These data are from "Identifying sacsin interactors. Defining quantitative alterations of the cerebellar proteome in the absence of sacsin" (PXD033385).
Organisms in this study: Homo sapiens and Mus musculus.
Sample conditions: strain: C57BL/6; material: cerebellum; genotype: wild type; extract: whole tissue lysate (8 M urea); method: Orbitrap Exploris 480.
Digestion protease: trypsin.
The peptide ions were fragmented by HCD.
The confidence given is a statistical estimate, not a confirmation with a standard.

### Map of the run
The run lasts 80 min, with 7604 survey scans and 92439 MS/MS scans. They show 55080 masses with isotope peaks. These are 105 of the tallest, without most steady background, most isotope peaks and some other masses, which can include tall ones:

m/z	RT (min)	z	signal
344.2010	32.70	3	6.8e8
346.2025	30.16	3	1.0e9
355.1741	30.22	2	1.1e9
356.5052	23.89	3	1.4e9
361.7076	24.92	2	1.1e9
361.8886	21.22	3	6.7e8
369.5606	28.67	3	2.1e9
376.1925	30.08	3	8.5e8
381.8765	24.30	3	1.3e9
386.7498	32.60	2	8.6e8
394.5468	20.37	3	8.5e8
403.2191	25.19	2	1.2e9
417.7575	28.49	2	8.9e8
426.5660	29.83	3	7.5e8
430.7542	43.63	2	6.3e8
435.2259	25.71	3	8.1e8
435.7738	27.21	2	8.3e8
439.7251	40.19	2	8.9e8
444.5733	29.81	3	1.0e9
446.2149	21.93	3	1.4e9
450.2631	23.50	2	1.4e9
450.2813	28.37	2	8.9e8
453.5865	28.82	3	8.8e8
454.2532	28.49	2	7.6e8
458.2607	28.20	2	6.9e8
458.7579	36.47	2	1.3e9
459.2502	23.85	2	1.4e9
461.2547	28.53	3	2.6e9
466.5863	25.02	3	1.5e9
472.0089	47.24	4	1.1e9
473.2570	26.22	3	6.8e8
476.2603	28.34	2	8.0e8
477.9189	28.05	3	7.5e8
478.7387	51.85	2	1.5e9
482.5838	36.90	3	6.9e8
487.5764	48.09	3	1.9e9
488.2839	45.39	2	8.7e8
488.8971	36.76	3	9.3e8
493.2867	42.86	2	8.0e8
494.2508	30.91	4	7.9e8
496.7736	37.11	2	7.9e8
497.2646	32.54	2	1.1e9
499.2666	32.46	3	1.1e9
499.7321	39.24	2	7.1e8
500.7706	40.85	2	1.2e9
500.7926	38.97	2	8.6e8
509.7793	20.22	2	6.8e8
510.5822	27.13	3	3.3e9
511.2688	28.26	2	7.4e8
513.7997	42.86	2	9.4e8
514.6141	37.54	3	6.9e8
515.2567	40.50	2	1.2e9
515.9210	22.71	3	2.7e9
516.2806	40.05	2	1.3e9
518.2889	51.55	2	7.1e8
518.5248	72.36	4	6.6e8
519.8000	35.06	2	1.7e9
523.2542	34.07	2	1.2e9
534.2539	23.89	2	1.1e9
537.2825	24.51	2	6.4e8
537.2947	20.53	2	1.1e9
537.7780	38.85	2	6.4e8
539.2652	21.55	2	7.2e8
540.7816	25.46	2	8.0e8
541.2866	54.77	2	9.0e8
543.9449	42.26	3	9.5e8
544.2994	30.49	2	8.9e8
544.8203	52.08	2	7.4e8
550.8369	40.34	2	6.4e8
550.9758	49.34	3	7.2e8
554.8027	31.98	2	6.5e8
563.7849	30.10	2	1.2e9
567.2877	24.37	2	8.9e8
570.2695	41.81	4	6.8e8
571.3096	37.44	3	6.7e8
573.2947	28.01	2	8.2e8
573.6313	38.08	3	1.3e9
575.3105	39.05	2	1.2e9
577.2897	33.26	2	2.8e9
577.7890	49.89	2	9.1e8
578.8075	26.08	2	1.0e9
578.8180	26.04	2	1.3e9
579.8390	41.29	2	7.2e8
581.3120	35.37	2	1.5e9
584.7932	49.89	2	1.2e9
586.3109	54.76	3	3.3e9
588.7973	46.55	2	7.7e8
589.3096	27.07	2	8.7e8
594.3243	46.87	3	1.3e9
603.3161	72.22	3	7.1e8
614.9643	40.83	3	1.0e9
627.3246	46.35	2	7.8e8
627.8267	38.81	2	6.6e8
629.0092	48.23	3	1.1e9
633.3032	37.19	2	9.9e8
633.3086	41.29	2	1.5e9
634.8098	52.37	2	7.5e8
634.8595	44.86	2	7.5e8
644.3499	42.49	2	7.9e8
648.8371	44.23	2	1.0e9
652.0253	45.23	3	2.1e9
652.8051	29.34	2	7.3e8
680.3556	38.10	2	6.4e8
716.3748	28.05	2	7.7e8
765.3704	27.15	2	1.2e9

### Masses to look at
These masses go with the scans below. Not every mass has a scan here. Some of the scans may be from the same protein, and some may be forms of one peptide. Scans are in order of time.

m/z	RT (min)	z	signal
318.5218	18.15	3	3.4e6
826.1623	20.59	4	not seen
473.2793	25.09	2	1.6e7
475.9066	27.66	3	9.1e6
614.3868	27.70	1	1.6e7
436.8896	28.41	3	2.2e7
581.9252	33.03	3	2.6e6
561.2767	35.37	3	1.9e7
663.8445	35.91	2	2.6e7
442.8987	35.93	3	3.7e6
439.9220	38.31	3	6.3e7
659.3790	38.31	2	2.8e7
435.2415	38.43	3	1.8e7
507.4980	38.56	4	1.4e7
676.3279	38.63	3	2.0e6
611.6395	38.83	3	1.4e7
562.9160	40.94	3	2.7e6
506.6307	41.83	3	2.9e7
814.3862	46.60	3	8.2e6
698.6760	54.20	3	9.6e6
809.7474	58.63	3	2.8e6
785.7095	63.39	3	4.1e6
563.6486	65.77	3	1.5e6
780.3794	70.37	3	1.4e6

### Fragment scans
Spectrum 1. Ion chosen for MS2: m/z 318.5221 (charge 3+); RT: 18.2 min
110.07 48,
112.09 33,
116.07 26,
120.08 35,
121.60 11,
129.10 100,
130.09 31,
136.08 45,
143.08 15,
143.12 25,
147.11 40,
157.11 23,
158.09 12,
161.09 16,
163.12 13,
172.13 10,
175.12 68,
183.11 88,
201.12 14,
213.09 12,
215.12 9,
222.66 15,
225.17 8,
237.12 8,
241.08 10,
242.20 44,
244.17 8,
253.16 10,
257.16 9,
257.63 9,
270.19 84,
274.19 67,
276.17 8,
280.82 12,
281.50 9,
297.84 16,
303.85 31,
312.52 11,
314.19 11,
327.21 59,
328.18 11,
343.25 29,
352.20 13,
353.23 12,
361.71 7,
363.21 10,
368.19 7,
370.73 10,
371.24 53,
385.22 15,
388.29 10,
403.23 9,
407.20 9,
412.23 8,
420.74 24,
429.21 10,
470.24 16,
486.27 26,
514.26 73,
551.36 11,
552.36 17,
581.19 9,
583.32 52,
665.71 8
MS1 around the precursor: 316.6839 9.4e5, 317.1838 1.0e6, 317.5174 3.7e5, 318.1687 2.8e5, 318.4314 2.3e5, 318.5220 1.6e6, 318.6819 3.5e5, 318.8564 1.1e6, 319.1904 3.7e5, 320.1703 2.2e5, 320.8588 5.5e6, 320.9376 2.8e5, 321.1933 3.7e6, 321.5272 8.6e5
Sequence: RLTPT(-18.01)EVR (confidence 0.85)
From: Proteasome subunit alpha type-2 (Psma2, P49722)
Explained peaks: 175.12 y1, 274.19 y2, 403.23 y3, 486.27 y4, 583.32 y5, 270.19 b2, 371.24 b3, 276.17 b5++, 157.11 y1-H2O, 158.09 y1-NH3, 257.16 y2-NH3, 385.22 y3-H2O, 253.16 b2-NH3, 353.23 b3-H2O, 242.20 a2, 343.25 a3, 312.52 p-H2O+++, 112.09 imm R-NH3

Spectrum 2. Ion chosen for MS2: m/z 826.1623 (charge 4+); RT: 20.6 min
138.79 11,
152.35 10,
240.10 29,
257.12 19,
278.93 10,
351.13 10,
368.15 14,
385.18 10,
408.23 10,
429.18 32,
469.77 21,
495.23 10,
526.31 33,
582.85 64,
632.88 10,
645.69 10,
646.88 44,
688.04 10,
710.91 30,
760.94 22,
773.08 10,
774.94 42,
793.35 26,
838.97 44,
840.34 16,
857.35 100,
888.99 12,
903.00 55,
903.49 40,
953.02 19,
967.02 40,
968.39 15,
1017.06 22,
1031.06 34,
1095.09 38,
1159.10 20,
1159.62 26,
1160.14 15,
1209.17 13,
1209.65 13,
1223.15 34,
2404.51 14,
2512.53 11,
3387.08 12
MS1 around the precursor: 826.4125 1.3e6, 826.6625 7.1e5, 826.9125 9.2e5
Sequence: RRQQQQLLIQQQQQQQQQQPQQNHM(+15.99)S (confidence 0.99)
From: Protein lin-7 homolog A (Lin7a, Q8JZS0)
Explained peaks: 857.35 y7, 429.18 y7++, 469.77 b7++, 526.31 b8++, 582.85 b9++, 646.88 b10++, 710.91 b11++, 774.94 b12++, 838.97 b13++, 903.00 b14++, 967.02 b15++, 1031.06 b16++, 1095.09 b17++, 773.08 b18+++, 1223.15 b19++, 840.34 y7-NH3, 968.39 y8-NH3, 257.12 int. QQ, 385.18 int. QQQ

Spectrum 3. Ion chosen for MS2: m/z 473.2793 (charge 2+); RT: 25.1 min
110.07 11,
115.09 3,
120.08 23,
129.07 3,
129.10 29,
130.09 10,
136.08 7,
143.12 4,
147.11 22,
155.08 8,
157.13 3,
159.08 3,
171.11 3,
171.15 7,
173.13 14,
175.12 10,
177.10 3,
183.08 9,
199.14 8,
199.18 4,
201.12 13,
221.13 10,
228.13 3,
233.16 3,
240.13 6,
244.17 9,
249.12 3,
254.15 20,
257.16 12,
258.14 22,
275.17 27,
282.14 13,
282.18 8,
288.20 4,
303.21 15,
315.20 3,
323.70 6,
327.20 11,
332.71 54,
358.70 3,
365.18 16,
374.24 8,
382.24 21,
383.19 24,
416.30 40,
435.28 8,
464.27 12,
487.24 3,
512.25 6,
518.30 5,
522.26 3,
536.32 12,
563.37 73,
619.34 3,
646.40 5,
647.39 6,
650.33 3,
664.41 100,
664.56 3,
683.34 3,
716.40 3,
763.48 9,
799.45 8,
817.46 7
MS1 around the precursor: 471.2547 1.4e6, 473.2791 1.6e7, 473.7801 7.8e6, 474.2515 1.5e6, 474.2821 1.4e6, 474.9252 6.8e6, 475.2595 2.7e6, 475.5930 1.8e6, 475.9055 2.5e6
Sequence: (-18.01)-EAVTFLRK (confidence 0.75)
From: Dihydrolipoyllysine-residue succinyltransferase component of 2-oxoglutarate dehydrogenase complex, mitochondrial (Dlst, Q9D2G2), if the peptide is right
Explained peaks: 147.11 y1, 303.21 y2, 416.30 y3, 563.37 y4, 282.18 y4++, 664.41 y5, 332.71 y5++, 763.48 y6, 382.24 y6++, 183.08 b2, 282.14 b3, 383.19 b4, 799.45 b7, 129.10 y1-H2O, 130.09 y1-NH3, 646.40 y5-H2O, 647.39 y5-NH3, 323.70 y5-H2O++, 365.18 b4-H2O, 512.25 b5-H2O, 155.08 a2, 254.15 a3, 464.27 p-H2O++, 143.12 int. AV-CO, 171.11 int. AV, 173.13 int. VT-CO, 201.12 int. VT, 221.13 int. TF-CO, 249.12 int. TF, 120.08 imm F

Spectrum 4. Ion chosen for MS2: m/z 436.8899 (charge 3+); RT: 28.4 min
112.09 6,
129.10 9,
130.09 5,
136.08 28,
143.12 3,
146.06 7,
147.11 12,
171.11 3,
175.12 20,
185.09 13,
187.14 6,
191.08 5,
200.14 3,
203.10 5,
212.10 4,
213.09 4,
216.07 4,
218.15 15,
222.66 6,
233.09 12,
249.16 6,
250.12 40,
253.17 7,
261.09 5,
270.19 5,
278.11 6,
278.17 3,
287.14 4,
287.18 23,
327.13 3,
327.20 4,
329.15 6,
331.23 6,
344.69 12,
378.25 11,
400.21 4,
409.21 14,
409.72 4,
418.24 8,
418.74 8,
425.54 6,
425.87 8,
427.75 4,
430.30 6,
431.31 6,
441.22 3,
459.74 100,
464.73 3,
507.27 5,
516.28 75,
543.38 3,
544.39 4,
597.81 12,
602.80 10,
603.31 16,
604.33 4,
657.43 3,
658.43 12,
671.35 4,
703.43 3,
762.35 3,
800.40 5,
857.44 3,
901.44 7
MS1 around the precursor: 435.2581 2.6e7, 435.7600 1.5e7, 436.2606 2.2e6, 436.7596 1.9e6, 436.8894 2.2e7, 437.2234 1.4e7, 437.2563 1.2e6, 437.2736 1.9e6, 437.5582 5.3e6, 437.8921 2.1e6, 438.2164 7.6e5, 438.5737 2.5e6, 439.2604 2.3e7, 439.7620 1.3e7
Sequence: NYITEDELRR (confidence 0.99)
From: Alpha-actinin-1 (Actn1, Q7TPR4)
Explained peaks: 175.12 y1, 222.66 y3++, 287.18 y4++, 344.69 y5++, 409.21 y6++, 459.74 y7++, 516.28 y8++, 597.81 y9++, 278.11 b2, 278.17 y4-H2O++, 671.35 y5-NH3, 800.40 y6-NH3, 400.21 y6-H2O++, 901.44 y7-NH3, 507.27 y8-H2O++, 261.09 b2-NH3, 250.12 a2, 270.19 int. LR, 112.09 imm R-NH3, 136.08 imm Y

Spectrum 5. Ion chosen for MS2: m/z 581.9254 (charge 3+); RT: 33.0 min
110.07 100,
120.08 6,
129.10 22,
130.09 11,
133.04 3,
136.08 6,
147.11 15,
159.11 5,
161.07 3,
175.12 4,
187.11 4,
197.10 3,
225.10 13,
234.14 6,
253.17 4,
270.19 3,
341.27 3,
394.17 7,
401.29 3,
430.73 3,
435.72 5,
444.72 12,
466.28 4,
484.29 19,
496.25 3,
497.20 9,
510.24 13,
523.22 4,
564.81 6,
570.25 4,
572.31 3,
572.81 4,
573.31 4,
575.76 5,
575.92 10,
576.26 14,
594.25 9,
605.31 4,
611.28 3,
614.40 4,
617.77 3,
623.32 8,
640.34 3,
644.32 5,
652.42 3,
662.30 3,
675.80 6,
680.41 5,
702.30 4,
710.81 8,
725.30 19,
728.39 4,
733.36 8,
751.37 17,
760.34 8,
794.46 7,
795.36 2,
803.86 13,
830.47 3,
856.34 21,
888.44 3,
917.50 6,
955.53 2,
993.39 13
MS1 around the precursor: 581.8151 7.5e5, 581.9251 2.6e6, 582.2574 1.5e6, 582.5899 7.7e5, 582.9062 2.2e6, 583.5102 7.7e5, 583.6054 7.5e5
Sequence: HSVGELQHMMAEC(+57.02)SK (confidence 0.99)
From: Carnitine O-palmitoyltransferase 2, mitochondrial (Cpt2, P52825)
Explained peaks: 147.11 y1, 234.14 y2, 394.17 y3, 523.22 y4, 594.25 y5, 725.30 y6, 856.34 y7, 993.39 y8, 497.20 y8++, 617.77 y10++, 710.81 y12++, 760.34 y13++, 803.86 y14++, 225.10 b2, 510.24 b5, 623.32 b6, 751.37 b7, 888.44 b8, 444.72 b8++, 575.76 b10++, 611.28 b11++, 675.80 b12++, 129.10 y1-H2O, 130.09 y1-NH3, 702.30 y12-NH3++, 605.31 b6-H2O, 733.36 b7-H2O, 435.72 b8-H2O++, 197.10 a2, 575.92 p-H2O+++, 576.26 p-NH3+++, 159.11 int. SV-CO, 187.11 int. SV, 110.07 imm H, 133.04 imm C(cam)

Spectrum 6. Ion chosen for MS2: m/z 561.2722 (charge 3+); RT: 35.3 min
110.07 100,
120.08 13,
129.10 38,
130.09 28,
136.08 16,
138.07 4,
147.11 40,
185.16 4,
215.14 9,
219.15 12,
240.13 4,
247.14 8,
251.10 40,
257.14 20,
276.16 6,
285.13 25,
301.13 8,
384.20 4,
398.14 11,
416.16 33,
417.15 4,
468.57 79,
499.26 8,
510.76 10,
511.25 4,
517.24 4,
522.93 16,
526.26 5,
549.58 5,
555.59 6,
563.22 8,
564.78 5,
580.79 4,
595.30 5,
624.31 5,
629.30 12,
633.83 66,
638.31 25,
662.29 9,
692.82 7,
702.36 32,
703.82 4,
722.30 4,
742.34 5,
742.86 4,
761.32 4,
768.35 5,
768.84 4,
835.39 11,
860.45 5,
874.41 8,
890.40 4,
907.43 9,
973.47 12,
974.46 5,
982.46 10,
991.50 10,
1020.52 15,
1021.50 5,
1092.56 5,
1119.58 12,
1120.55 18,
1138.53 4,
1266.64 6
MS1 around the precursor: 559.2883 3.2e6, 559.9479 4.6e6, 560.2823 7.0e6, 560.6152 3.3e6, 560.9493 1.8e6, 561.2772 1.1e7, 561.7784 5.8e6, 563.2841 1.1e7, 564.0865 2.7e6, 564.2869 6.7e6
Sequence: DYHFVISREQMEK (confidence 0.99)
From: Disks large homolog 2 (Dlg2, Q91XM9)
Explained peaks: 147.11 y1, 276.16 y2, 907.43 y7, 1020.52 y8, 510.76 y8++, 1119.58 y9, 1266.64 y10, 633.83 y10++, 702.36 y11++, 468.57 y11+++, 522.93 y12+++, 416.16 b3, 662.29 b5, 638.31 b10++, 768.35 b12++, 129.10 y1-H2O, 130.09 y1-NH3, 517.24 y4-H2O, 890.40 y7-NH3, 398.14 b3-H2O, 629.30 b10-H2O++, 251.10 a2, 555.59 p-NH3+++, 219.15 int. FV-CO, 247.14 int. FV, 257.14 int. HF-CO, 285.13 int. HF, 301.13 int. YH, 110.07 imm H, 120.08 imm F, 136.08 imm Y

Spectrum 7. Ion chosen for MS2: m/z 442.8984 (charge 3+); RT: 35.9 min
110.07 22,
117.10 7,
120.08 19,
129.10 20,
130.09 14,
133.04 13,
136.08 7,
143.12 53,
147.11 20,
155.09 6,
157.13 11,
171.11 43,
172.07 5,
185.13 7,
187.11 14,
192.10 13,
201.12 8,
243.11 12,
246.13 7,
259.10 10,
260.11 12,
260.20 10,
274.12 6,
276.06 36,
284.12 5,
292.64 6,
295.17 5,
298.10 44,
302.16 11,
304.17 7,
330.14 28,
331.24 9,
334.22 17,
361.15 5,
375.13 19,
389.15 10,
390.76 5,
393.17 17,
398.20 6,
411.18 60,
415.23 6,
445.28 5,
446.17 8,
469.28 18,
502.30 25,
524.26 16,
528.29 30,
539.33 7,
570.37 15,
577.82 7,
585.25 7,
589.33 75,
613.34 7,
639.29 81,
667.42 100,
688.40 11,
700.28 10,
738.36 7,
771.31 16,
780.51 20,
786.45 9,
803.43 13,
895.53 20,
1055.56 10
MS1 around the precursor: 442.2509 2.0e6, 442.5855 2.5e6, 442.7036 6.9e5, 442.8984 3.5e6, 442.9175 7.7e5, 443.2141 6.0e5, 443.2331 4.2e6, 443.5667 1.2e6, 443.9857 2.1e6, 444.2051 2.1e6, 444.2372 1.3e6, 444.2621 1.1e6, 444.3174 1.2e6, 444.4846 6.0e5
Sequence: HC(+57.02)ILDVSGNAIK (confidence 0.99)
From: Disks large homolog 2 (Dlg2, Q91XM9) (or a close relative)
Explained peaks: 147.11 y1, 260.20 y2, 331.24 y3, 445.28 y4, 502.30 y5, 589.33 y6, 295.17 y6++, 688.40 y7, 803.43 y8, 298.10 b2, 411.18 b3, 524.26 b4, 639.29 b5, 738.36 b6, 129.10 y1-H2O, 130.09 y1-NH3, 393.17 b3-H2O, 243.11 int. GNA, 259.10 int. SGN, 330.14 int. SGNA, 110.07 imm H, 133.04 imm C(cam)
Likely interfering peptide: VAVC(+57.02)DIPPRGLK, charge 3, m/z 442.25; its peaks: 171.11 b2, 570.37 y5, 667.42 y6, 780.51 y7, 895.53 y8

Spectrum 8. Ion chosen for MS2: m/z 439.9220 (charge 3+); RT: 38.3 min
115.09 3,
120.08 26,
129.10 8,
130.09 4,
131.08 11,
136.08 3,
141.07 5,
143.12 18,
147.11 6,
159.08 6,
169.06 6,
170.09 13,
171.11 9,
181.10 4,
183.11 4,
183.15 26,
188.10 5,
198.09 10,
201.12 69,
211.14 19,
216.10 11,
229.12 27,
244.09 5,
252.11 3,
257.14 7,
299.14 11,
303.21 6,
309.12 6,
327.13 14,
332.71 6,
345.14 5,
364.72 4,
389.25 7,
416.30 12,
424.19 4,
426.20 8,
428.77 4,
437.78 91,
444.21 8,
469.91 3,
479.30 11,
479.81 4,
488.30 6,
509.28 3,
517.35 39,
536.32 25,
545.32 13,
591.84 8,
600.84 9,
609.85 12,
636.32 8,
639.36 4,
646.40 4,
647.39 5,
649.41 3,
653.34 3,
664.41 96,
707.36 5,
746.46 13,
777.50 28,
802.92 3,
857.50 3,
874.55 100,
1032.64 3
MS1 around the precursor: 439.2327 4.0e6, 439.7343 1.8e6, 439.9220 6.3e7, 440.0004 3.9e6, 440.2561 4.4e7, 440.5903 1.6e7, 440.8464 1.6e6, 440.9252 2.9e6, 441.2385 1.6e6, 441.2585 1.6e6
Sequence: VEGGTPLFTLRK (confidence 0.99)
From: Dihydrolipoyllysine-residue succinyltransferase component of 2-oxoglutarate dehydrogenase complex, mitochondrial (Dlst, Q9D2G2)
Explained peaks: 147.11 y1, 303.21 y2, 416.30 y3, 517.35 y4, 664.41 y5, 332.71 y5++, 777.50 y6, 389.25 y6++, 874.55 y7, 437.78 y7++, 488.30 y8++, 545.32 y10++, 609.85 y11++, 229.12 b2, 444.21 b5, 129.10 y1-H2O, 130.09 y1-NH3, 646.40 y5-H2O, 647.39 y5-NH3, 428.77 y7-H2O++, 479.30 y8-H2O++, 536.32 y10-H2O++, 600.84 y11-H2O++, 426.20 b5-H2O, 201.12 a2, 131.08 int. GT-CO, 141.07 int. GT-H2O, 159.08 int. GT, 183.15 int. PL-CO, 198.09 int. GGT-H2O, 211.14 int. PL, 216.10 int. GGT, 244.09 int. EGG, 345.14 int. EGGT, 120.08 imm F

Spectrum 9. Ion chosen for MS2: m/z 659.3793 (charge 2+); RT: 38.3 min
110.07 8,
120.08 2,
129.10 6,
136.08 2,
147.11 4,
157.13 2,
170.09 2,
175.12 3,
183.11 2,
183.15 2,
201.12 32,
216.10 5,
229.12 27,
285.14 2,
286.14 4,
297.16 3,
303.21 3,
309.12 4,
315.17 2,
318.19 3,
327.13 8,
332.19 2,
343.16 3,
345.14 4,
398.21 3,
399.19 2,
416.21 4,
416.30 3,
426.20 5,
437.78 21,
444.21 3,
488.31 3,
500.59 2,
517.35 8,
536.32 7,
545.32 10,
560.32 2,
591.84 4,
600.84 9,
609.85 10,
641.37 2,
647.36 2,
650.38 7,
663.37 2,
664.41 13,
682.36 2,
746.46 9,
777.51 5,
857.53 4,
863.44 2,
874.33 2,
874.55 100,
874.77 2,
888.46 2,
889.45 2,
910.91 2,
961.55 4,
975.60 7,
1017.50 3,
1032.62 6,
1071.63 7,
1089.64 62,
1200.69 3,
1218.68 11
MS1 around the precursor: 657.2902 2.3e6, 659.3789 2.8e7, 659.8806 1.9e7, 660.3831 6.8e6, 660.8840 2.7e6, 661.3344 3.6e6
Same neutral mass as scan 8, at another charge and at about the same time. Recurring here: that scan's y3, y4, y5, y7, y7++, y8++, y10++ and y11++.
Sequence: VEGGTPLFTLRK (confidence 0.99)
From: Dihydrolipoyllysine-residue succinyltransferase component of 2-oxoglutarate dehydrogenase complex, mitochondrial (Dlst, Q9D2G2)
Explained peaks: 147.11 y1, 303.21 y2, 416.30 y3, 517.35 y4, 664.41 y5, 874.55 y7, 437.78 y7++, 975.60 y8, 488.31 y8++, 1032.62 y9, 1089.64 y10, 545.32 y10++, 1218.68 y11, 609.85 y11++, 229.12 b2, 286.14 b3, 343.16 b4, 444.21 b5, 129.10 y1-H2O, 857.53 y7-NH3, 1071.63 y10-H2O, 536.32 y10-H2O++, 600.84 y11-H2O++, 426.20 b5-H2O, 201.12 a2, 315.17 a4, 416.21 a5, 650.38 p-H2O++, 216.10 int. GGT, 345.14 int. EGGT, 120.08 imm F

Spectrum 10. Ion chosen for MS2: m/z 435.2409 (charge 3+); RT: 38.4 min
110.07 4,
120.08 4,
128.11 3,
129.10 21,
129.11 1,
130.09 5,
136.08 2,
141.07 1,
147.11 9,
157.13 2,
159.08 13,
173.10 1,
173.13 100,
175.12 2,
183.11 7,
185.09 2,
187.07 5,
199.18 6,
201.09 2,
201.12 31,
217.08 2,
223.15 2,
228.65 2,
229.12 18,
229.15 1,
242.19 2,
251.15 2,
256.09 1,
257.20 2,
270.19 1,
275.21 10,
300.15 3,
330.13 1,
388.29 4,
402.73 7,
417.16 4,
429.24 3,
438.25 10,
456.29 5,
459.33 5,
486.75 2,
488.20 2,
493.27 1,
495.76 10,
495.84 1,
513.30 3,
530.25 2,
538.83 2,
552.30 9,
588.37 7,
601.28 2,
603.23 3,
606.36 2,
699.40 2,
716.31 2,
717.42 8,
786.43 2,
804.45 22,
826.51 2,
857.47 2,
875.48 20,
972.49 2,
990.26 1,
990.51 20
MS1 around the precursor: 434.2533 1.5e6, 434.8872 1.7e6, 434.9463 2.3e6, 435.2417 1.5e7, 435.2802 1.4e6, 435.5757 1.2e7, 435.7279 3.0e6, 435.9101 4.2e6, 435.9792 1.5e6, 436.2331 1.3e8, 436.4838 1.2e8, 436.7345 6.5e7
Sequence: SLLDASEEAIKK (confidence 0.99)
From: Vinculin (Vcl, Q64727)
Explained peaks: 147.11 y1, 275.21 y2, 388.29 y3, 459.33 y4, 588.37 y5, 717.42 y6, 804.45 y7, 402.73 y7++, 875.48 y8, 438.25 y8++, 990.51 y9, 495.76 y9++, 552.30 y10++, 201.12 b2, 429.24 b4, 129.10 y1-H2O, 130.09 y1-NH3, 257.20 y2-H2O, 699.40 y6-H2O, 857.47 y8-H2O, 972.49 y9-H2O, 486.75 y9-H2O++, 183.11 b2-H2O, 173.13 a2, 141.07 int. AS-H2O, 159.08 int. AS, 187.07 int. DA, 201.09 int. EA, 217.08 int. SE, 229.12 int. LD, 242.19 int. IK, 300.15 int. LDA, 330.13 int. EEA, 417.16 int. ASEE

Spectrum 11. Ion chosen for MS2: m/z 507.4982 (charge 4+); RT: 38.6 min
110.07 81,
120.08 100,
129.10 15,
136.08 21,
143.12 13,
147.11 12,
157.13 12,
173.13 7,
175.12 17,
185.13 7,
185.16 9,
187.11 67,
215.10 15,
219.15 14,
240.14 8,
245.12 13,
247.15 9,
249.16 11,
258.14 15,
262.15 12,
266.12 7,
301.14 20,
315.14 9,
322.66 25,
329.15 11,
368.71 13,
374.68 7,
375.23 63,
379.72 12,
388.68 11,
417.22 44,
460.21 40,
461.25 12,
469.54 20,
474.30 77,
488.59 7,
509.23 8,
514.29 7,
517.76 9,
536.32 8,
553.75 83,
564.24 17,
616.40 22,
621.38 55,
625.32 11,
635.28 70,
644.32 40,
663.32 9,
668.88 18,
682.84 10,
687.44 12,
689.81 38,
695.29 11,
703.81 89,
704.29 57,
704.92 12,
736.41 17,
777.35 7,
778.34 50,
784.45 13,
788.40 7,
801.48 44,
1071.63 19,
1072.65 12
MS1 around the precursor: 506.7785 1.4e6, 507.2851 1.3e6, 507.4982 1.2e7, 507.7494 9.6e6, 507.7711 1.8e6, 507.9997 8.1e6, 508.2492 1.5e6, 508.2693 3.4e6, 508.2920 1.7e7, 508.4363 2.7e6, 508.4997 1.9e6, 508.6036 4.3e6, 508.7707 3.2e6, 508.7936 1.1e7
Sequence: RDYEVDGRDYHFVISR (confidence 0.99)
From: Disks large homolog 2 (Dlg2, Q91XM9)
Explained peaks: 175.12 y1, 262.15 y2, 375.23 y3, 474.30 y4, 621.38 y5, 379.72 y6++, 461.25 y7++, 625.32 y10++, 417.22 y10+++, 682.84 y11++, 488.59 y12+++, 564.24 b4, 663.32 b5, 778.34 b6, 553.75 b9++, 635.28 b10++, 703.81 b11++, 469.54 b11+++, 777.35 b12++, 245.12 y2-NH3, 695.29 b11-NH3++, 187.11 int. VD-CO, 215.10 int. VD, 219.15 int. FV-CO, 247.15 int. FV, 110.07 imm H, 120.08 imm F, 136.08 imm Y

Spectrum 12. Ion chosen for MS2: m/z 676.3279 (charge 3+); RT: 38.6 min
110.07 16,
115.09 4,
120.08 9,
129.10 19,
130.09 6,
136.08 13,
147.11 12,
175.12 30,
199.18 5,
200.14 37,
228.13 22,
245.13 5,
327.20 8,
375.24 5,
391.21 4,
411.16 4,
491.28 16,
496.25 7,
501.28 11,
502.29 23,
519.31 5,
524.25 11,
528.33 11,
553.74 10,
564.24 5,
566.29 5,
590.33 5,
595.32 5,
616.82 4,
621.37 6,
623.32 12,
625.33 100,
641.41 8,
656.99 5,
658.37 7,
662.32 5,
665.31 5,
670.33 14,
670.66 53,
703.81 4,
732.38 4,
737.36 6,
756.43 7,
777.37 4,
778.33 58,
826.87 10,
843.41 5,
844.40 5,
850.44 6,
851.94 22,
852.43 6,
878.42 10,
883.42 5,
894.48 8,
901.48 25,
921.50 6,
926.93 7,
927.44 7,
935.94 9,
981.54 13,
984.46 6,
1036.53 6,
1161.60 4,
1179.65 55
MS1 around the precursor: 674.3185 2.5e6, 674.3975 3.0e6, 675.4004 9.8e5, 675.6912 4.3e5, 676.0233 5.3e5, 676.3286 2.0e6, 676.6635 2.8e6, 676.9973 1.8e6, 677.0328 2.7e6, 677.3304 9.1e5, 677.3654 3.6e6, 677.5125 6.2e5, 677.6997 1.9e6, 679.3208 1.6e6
Same neutral mass as scan 11, in a different charge state and at about the same time. The peaks in common include that scan's b4, b6, b9++, b11++, y1, y3, y5 and y10++.
Sequence: RDYEVDGRDYHFVISR (confidence 0.99)
From: Disks large homolog 2 (Dlg2, Q91XM9)
Explained peaks: 175.12 y1, 375.24 y3, 621.37 y5, 921.50 y7, 1036.53 y8, 625.33 y10++, 732.38 y12++, 878.42 y14++, 935.94 y15++, 564.24 b4, 778.33 b6, 553.74 b9++, 703.81 b11++, 826.87 b13++, 883.42 b14++, 926.93 b15++, 245.13 y2-NH3, 616.82 y10-NH3++, 927.44 y15-NH3++, 670.33 p-H2O+++, 670.66 p-NH3+++, 110.07 imm H, 120.08 imm F, 136.08 imm Y
Likely interfering peptide: NLVTGDHIPTPQDLPQRK, charge 3, m/z 677.03; its peaks: 147.11 y1, 228.13 b2, 327.20 b3, 528.33 y4, 641.41 y5, 737.36 b7, 756.43 y6, 850.44 b8, 981.54 y8, 1179.65 y10

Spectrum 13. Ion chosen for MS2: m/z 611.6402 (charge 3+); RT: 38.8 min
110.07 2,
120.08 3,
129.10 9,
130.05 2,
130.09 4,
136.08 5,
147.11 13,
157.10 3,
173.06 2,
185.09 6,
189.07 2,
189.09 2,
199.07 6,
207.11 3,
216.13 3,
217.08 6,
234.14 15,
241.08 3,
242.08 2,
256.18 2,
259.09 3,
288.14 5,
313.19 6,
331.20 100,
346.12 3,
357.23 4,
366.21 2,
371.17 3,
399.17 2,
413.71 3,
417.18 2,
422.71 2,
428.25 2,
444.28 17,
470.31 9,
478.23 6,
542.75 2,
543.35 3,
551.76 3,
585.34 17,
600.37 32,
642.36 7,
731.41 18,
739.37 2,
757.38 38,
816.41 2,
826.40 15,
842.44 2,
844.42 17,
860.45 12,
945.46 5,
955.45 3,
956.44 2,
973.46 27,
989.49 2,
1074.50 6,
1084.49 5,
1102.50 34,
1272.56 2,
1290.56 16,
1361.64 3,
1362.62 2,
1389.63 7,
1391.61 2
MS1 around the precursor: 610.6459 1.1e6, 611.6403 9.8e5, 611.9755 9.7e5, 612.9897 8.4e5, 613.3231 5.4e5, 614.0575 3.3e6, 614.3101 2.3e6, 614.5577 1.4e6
Sequence: RVTLDGDSEEMGVIPSK (confidence 0.99)
From: Disks large homolog 2 (Dlg2, Q91XM9)
Explained peaks: 147.11 y1, 234.14 y2, 331.20 y3, 444.28 y4, 543.35 y5, 600.37 y6, 731.41 y7, 366.21 y7++, 860.45 y8, 989.49 y9, 256.18 b2, 357.23 b3, 470.31 b4, 585.34 b5, 642.36 b6, 757.38 b7, 844.42 b8, 422.71 b8++, 973.46 b9, 1102.50 b10, 551.76 b10++, 1290.56 b12, 1389.63 b13, 129.10 y1-H2O, 130.09 y1-NH3, 216.13 y2-H2O, 313.19 y3-H2O, 157.10 y3-H2O++, 842.44 y8-H2O, 120.08 b2-NH3++, 739.37 b7-H2O, 826.40 b8-H2O, 413.71 b8-H2O++, 955.45 b9-H2O, 478.23 b9-H2O++, 1084.49 b10-H2O, 542.75 b10-H2O++, 1272.56 b12-H2O, 945.46 a9, 1074.50 a10, 1361.64 a13, 173.06 int. DG, 185.09 int. PS, 189.07 int. MG, 189.09 int. SE-CO, 199.07 int. SE-H2O, 217.08 int. SE, 241.08 int. EE-H2O, 259.09 int. EE, 288.14 int. MGV, 346.12 int. SEE, 417.18 int. EMGV

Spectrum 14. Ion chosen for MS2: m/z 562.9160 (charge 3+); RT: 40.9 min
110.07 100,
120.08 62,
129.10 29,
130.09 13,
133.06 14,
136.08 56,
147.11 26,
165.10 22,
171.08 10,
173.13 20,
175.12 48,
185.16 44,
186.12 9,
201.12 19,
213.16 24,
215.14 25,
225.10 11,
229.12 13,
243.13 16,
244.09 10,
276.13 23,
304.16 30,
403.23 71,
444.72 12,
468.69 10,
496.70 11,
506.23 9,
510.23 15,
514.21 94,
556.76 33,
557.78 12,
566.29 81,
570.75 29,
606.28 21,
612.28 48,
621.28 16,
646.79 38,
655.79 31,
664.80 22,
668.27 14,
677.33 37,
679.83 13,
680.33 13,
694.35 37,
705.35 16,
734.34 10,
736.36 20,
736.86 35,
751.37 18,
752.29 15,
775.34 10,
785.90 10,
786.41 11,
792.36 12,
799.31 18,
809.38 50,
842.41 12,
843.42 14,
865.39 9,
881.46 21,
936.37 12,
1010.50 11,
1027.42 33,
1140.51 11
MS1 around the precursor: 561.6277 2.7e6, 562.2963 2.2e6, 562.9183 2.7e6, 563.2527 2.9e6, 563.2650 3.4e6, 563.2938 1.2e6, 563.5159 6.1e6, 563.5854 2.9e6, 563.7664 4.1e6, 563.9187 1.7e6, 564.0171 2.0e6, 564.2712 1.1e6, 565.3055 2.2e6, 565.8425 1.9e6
Against scan 5, this peptide measures about 57.03 Da lighter. Shared peaks include scan 5's b2, b5, b7, b8++ and y1. Moved by the same mass, divided by the ion's charge: that scan's y6 to 668.27, y7 to 799.31, y8 to 936.37, y8++ to 468.69, y14++ to 775.34.
Sequence: HSVGELQHMMAECSK (confidence 0.90)
From: Carnitine O-palmitoyltransferase 2, mitochondrial (Cpt2, P52825)
Explained peaks: 147.11 y1, 668.27 y6, 799.31 y7, 936.37 y8, 468.69 y8++, 775.34 y14++, 225.10 b2, 510.23 b5, 751.37 b7, 444.72 b8++, 129.10 y1-H2O, 130.09 y1-NH3, 734.34 b7-NH3, 110.07 imm H

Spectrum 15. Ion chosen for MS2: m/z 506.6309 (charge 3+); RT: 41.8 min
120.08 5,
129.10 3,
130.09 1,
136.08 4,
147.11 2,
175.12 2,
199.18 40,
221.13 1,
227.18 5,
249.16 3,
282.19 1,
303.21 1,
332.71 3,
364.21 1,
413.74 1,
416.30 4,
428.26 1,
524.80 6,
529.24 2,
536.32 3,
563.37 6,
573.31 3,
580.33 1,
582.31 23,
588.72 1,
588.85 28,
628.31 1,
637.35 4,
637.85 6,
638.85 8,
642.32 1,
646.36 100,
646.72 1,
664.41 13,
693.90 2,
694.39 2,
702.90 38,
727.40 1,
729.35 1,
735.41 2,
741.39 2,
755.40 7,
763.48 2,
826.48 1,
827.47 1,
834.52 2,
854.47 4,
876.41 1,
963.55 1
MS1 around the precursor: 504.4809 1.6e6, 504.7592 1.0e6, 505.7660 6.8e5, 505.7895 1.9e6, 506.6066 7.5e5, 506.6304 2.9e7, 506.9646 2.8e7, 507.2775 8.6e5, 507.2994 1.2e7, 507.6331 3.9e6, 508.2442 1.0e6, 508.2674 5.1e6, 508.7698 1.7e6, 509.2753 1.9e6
Sequence: LIDGREAVTFLRK (confidence 0.99)
From: Dihydrolipoyllysine-residue succinyltransferase component of 2-oxoglutarate dehydrogenase complex, mitochondrial (Dlst, Q9D2G2)
Explained peaks: 147.11 y1, 303.21 y2, 416.30 y3, 563.37 y4, 282.19 y4++, 664.41 y5, 332.71 y5++, 763.48 y6, 834.52 y7, 588.85 y10++, 646.36 y11++, 702.90 y12++, 227.18 b2, 755.40 b7, 854.47 b8, 129.10 y1-H2O, 130.09 y1-NH3, 580.33 y10-NH3++, 637.35 y11-H2O++, 637.85 y11-NH3++, 693.90 y12-H2O++, 694.39 y12-NH3++, 199.18 a2, 826.48 a8, 120.08 imm F

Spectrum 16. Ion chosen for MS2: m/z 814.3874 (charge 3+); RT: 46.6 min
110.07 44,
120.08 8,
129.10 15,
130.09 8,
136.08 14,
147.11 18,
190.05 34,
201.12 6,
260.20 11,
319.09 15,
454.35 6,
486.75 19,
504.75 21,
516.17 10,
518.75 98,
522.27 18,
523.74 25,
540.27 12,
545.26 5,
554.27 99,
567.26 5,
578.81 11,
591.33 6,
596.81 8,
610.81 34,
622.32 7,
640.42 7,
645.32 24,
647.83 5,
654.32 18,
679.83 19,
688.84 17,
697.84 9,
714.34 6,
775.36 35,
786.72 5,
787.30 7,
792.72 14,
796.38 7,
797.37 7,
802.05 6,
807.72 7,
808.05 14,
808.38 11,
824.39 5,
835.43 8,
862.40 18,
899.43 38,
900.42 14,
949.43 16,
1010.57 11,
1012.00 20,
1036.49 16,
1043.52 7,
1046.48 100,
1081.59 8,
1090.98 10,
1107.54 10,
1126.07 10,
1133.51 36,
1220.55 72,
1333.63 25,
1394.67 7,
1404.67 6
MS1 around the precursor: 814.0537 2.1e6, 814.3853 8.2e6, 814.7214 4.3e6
Sequence: (+43.01)-M(+15.99)EVPRLDHALSSPSSPC(+57.02)EEIK (confidence 0.80)
From: Phytanoyl-CoA hydroxylase-interacting protein-like (Phyhipl, Q8BGT8), if the peptide is right
Explained peaks: 147.11 y1, 260.20 y2, 775.36 y6, 862.40 y7, 949.43 y8, 1046.48 y9, 523.74 y9++, 1133.51 y10, 567.26 y10++, 1220.55 y11, 1333.63 y12, 1404.67 y13, 1012.00 y18++, 1126.07 y20++, 900.42 b7, 129.10 y1-H2O, 130.09 y1-NH3, 808.38 p-H2O+++, 516.17 int. PC(+57.02)EE, 110.07 imm H

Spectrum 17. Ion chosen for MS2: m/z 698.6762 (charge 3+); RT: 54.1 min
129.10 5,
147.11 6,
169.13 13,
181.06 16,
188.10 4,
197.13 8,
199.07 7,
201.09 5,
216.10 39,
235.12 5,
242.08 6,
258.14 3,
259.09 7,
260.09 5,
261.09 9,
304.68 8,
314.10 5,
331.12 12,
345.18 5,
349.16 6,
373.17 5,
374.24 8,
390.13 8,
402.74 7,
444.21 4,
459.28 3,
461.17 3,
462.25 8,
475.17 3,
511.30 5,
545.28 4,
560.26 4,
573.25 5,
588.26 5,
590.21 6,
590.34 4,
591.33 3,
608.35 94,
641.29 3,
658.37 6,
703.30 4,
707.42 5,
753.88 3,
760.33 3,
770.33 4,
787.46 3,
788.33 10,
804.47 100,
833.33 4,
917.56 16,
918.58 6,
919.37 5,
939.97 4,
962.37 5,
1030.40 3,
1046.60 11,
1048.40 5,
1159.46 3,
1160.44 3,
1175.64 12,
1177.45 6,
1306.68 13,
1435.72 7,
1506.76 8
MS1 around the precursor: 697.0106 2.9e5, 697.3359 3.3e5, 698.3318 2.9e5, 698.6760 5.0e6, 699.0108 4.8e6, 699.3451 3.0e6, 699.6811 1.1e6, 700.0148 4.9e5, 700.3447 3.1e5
Sequence: SQDSGIAEMEELPVPHNIK (confidence 0.99)
From: Phytanoyl-CoA hydroxylase-interacting protein-like (Phyhipl, Q8BGT8)
Explained peaks: 147.11 y1, 374.24 y3, 511.30 y4, 608.35 y5, 304.68 y5++, 707.42 y6, 804.47 y7, 402.74 y7++, 917.56 y8, 459.28 y8++, 1046.60 y9, 1175.64 y10, 1306.68 y11, 1435.72 y12, 1506.76 y13, 753.88 y13++, 939.97 y17++, 216.10 b2, 331.12 b3, 475.17 b5, 588.26 b6, 788.33 b8, 919.37 b9, 129.10 y1-H2O, 591.33 y5-NH3, 199.07 b2-NH3, 314.10 b3-NH3, 641.29 b7-H2O, 770.33 b8-H2O, 1030.40 b10-H2O, 1159.46 b11-H2O, 1160.44 b11-NH3, 188.10 a2, 560.26 a6, 169.13 int. PV-CO, 197.13 int. PV, 201.09 int. AE, 235.12 int. PH, 242.08 int. DSG-H2O, 258.14 int. SGI, 259.09 int. EE, 260.09 int. DSG, 261.09 int. EM, 349.16 int. PHN, 390.13 int. EME, 461.17 int. AEME, 462.25 int. PHNI

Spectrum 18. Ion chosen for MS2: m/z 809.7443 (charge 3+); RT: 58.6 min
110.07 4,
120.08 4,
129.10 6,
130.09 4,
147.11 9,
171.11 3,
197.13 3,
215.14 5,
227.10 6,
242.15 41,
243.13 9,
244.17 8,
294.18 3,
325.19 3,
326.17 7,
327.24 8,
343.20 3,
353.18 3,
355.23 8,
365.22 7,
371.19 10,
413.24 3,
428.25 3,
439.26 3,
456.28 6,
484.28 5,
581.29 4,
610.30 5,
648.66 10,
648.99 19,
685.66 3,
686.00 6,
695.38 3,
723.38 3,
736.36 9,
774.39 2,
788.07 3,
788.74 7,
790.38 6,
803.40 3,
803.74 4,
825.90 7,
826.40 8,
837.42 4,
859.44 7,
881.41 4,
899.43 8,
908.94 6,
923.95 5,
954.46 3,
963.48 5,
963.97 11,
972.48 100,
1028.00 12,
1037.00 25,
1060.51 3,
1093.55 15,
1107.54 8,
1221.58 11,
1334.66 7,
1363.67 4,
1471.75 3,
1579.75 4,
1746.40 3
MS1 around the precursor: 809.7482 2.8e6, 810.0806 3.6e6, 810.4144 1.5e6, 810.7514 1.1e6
Sequence: AGLLEPEVFHLNPARSDTDAFK (confidence 0.99)
From: Carnitine O-palmitoyltransferase 2, mitochondrial (Cpt2, P52825)
Explained peaks: 147.11 y1, 294.18 y2, 365.22 y3, 581.29 y5, 1107.54 y10, 1221.58 y11, 1334.66 y12, 736.36 y13++, 859.44 y15++, 923.95 y16++, 972.48 y17++, 1037.00 y18++, 242.15 b3, 355.23 b4, 484.28 b5, 129.10 y1-H2O, 130.09 y1-NH3, 963.48 y17-H2O++, 963.97 y17-NH3++, 1028.00 y18-H2O++, 327.24 a4, 456.28 a5, 803.74 p-H2O+++, 171.11 int. GL, 227.10 int. EP, 325.19 int. LNP, 326.17 int. PEV, 413.24 int. GLLE, 610.30 int. PEVFH, 723.38 int. PEVFHL, 110.07 imm H, 120.08 imm F

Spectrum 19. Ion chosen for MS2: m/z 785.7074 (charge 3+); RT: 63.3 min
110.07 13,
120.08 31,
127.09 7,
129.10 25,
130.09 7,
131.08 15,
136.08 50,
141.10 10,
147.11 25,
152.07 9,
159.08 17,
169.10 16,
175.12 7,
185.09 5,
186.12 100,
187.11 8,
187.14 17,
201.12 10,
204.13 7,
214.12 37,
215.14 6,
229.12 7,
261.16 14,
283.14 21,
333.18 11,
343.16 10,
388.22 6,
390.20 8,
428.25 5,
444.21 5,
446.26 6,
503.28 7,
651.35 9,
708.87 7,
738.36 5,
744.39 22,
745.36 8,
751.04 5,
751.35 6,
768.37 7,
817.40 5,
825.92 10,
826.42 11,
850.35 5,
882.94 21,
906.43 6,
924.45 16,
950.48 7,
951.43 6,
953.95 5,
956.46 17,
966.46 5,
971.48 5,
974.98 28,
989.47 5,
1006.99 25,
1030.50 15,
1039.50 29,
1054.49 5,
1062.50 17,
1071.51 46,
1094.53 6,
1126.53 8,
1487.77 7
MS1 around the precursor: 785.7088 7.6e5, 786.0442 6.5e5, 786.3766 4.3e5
Sequence: NVETM(+15.99)NYADIERTINELGEK (confidence 0.98)
From: Dihydrolipoyllysine-residue succinyltransferase component of 2-oxoglutarate dehydrogenase complex, mitochondrial (Dlst, Q9D2G2)
Explained peaks: 147.11 y1, 333.18 y3, 446.26 y4, 651.35 y11++, 708.87 y12++, 1487.77 y13, 744.39 y13++, 825.92 y14++, 882.94 y15++, 956.46 y16++, 1006.99 y17++, 1071.51 y18++, 214.12 b2, 343.16 b3, 444.21 b4, 129.10 y1-H2O, 130.09 y1-NH3, 428.25 y4-H2O, 974.98 y17-CH4SO++, 1039.50 y18-CH4SO++, 1062.50 y18-H2O++, 186.12 a2, 187.14 int. TI-CO, 201.12 int. VE-CO, 215.14 int. TI, 229.12 int. VE, 136.08 imm Y, 826.42 y14++ iso1

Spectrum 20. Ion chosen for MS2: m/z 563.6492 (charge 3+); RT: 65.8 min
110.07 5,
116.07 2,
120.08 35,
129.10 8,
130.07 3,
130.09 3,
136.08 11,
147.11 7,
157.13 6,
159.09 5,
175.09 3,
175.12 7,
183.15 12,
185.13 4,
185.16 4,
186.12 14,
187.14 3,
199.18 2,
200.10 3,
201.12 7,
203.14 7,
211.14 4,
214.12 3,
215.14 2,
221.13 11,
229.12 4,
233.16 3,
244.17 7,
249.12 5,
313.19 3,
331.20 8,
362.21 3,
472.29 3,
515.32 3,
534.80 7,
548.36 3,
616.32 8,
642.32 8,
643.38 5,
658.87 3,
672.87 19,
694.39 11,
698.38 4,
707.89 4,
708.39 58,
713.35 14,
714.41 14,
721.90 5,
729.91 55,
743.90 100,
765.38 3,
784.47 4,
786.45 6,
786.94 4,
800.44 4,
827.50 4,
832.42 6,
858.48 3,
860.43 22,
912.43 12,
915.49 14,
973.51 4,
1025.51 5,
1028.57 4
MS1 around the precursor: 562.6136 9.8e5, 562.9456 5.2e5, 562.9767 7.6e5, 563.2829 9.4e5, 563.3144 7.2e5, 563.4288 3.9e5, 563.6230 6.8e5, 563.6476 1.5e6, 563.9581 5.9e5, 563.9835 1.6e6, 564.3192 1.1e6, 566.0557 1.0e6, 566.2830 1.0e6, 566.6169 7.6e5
Sequence: RLTPTEVRDYLAAIA (confidence 0.99)
From: Proteasome subunit alpha type-2 (Psma2, P49722)
Explained peaks: 203.14 y2, 186.12 b3++, 698.38 b6, 534.80 b9++, 616.32 b10++, 672.87 b11++, 708.39 b12++, 743.90 b13++, 800.44 b14++, 185.13 y2-H2O, 136.08 imm Y

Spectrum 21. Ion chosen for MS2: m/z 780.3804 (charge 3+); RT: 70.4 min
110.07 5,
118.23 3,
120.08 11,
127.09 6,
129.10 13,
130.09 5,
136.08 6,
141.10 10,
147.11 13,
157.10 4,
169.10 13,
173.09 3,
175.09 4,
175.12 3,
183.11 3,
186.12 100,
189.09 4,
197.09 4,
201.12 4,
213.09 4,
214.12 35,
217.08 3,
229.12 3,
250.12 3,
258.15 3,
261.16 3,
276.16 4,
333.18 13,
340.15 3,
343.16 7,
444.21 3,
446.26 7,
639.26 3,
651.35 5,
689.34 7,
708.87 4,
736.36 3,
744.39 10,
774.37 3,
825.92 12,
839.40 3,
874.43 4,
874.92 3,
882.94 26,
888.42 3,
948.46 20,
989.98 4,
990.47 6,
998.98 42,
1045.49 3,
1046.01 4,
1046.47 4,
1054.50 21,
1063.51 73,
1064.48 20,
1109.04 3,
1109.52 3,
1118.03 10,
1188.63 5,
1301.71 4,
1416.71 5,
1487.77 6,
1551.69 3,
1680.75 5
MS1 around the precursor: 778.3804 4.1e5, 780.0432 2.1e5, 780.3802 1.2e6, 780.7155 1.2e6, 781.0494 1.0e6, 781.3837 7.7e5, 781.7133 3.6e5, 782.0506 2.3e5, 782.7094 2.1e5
Relative to scan 19, this peptide measures about 15.98 Da lighter. Recurring here: that scan's y3, y4, y11++, y12++, y13, y13++, y14++ and y15++. Moved by the same mass, divided by the ion's charge: that scan's y16++ to 948.46, y17++ to 998.98, y18++ to 1063.51.
Sequence: NVETMNYADIERTINELGEK (confidence 0.99)
From: Dihydrolipoyllysine-residue succinyltransferase component of 2-oxoglutarate dehydrogenase complex, mitochondrial (Dlst, Q9D2G2)
Explained peaks: 147.11 y1, 276.16 y2, 333.18 y3, 446.26 y4, 689.34 y6, 1188.63 y10, 1301.71 y11, 651.35 y11++, 1416.71 y12, 708.87 y12++, 1487.77 y13, 744.39 y13++, 825.92 y14++, 882.94 y15++, 948.46 y16++, 998.98 y17++, 1063.51 y18++, 214.12 b2, 343.16 b3, 444.21 b4, 129.10 y1-H2O, 130.09 y1-NH3, 258.15 y2-H2O, 874.43 y15-NH3++, 989.98 y17-H2O++, 990.47 y17-NH3++, 1054.50 y18-H2O++, 197.09 b2-NH3, 186.12 a2, 774.37 p-H2O+++, 201.12 int. VE-CO, 229.12 int. VE, 136.08 imm Y

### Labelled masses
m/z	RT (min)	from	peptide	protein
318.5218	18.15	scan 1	RLTPT(-18.01)EVR	Psma2
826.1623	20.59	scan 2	RRQQQQLLIQQQQQQQQQQPQQNHM(+15.99)S	Lin7a
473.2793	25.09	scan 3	(-18.01)-EAVTFLRK (uncertain)	Dlst, if the peptide is right
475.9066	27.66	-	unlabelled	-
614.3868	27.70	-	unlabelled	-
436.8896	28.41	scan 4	NYITEDELRR	Actn1
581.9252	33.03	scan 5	HSVGELQHMMAEC(+57.02)SK	Cpt2
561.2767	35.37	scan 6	DYHFVISREQMEK	Dlg2
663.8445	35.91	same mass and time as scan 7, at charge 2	HC(+57.02)ILDVSGNAIK	Dlg2 (or a close relative)
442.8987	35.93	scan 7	HC(+57.02)ILDVSGNAIK	Dlg2 (or a close relative)
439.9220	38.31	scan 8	VEGGTPLFTLRK	Dlst
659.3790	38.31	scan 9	VEGGTPLFTLRK	Dlst
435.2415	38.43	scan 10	SLLDASEEAIKK	Vcl
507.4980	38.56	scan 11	RDYEVDGRDYHFVISR	Dlg2
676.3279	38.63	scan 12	RDYEVDGRDYHFVISR	Dlg2
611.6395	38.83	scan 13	RVTLDGDSEEMGVIPSK	Dlg2
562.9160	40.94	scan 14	HSVGELQHMMAECSK	Cpt2
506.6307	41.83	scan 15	LIDGREAVTFLRK	Dlst
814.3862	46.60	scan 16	(+43.01)-M(+15.99)EVPRLDHALSSPSSPC(+57.02)EEIK (uncertain)	Phyhipl, if the peptide is right
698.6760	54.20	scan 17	SQDSGIAEMEELPVPHNIK	Phyhipl
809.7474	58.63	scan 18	AGLLEPEVFHLNPARSDTDAFK	Cpt2
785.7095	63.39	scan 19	NVETM(+15.99)NYADIERTINELGEK	Dlst
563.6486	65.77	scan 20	RLTPTEVRDYLAAIA	Psma2
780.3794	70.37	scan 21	NVETMNYADIERTINELGEK	Dlst

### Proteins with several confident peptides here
- Scans 1 and 20: 2 peptides of Proteasome subunit alpha type-2 (Psma2, P49722). These scans cover residues 220-234 of its 234 residues.
- Scans 5, 14 and 18: 2 peptides of Carnitine O-palmitoyltransferase 2, mitochondrial (Cpt2, P52825). These scans cover residues 168-189 and 523-537 of its 658 residues.
- Scans 6, 7, 11, 12 and 13: 4 peptides of Disks large homolog 2 (Dlg2, Q91XM9). These scans cover residues 583-599, 699-719 and 753-764 of its 852 residues. 1 of the peptides could also come from a close relative.
- Scans 8, 9, 15, 19 and 21: 3 peptides of Dihydrolipoyllysine-residue succinyltransferase component of 2-oxoglutarate dehydrogenase complex, mitochondrial (Dlst, Q9D2G2). These scans cover residues 135-146, 335-354 and 427-439 of its 454 residues. Scan 3 may belong here too.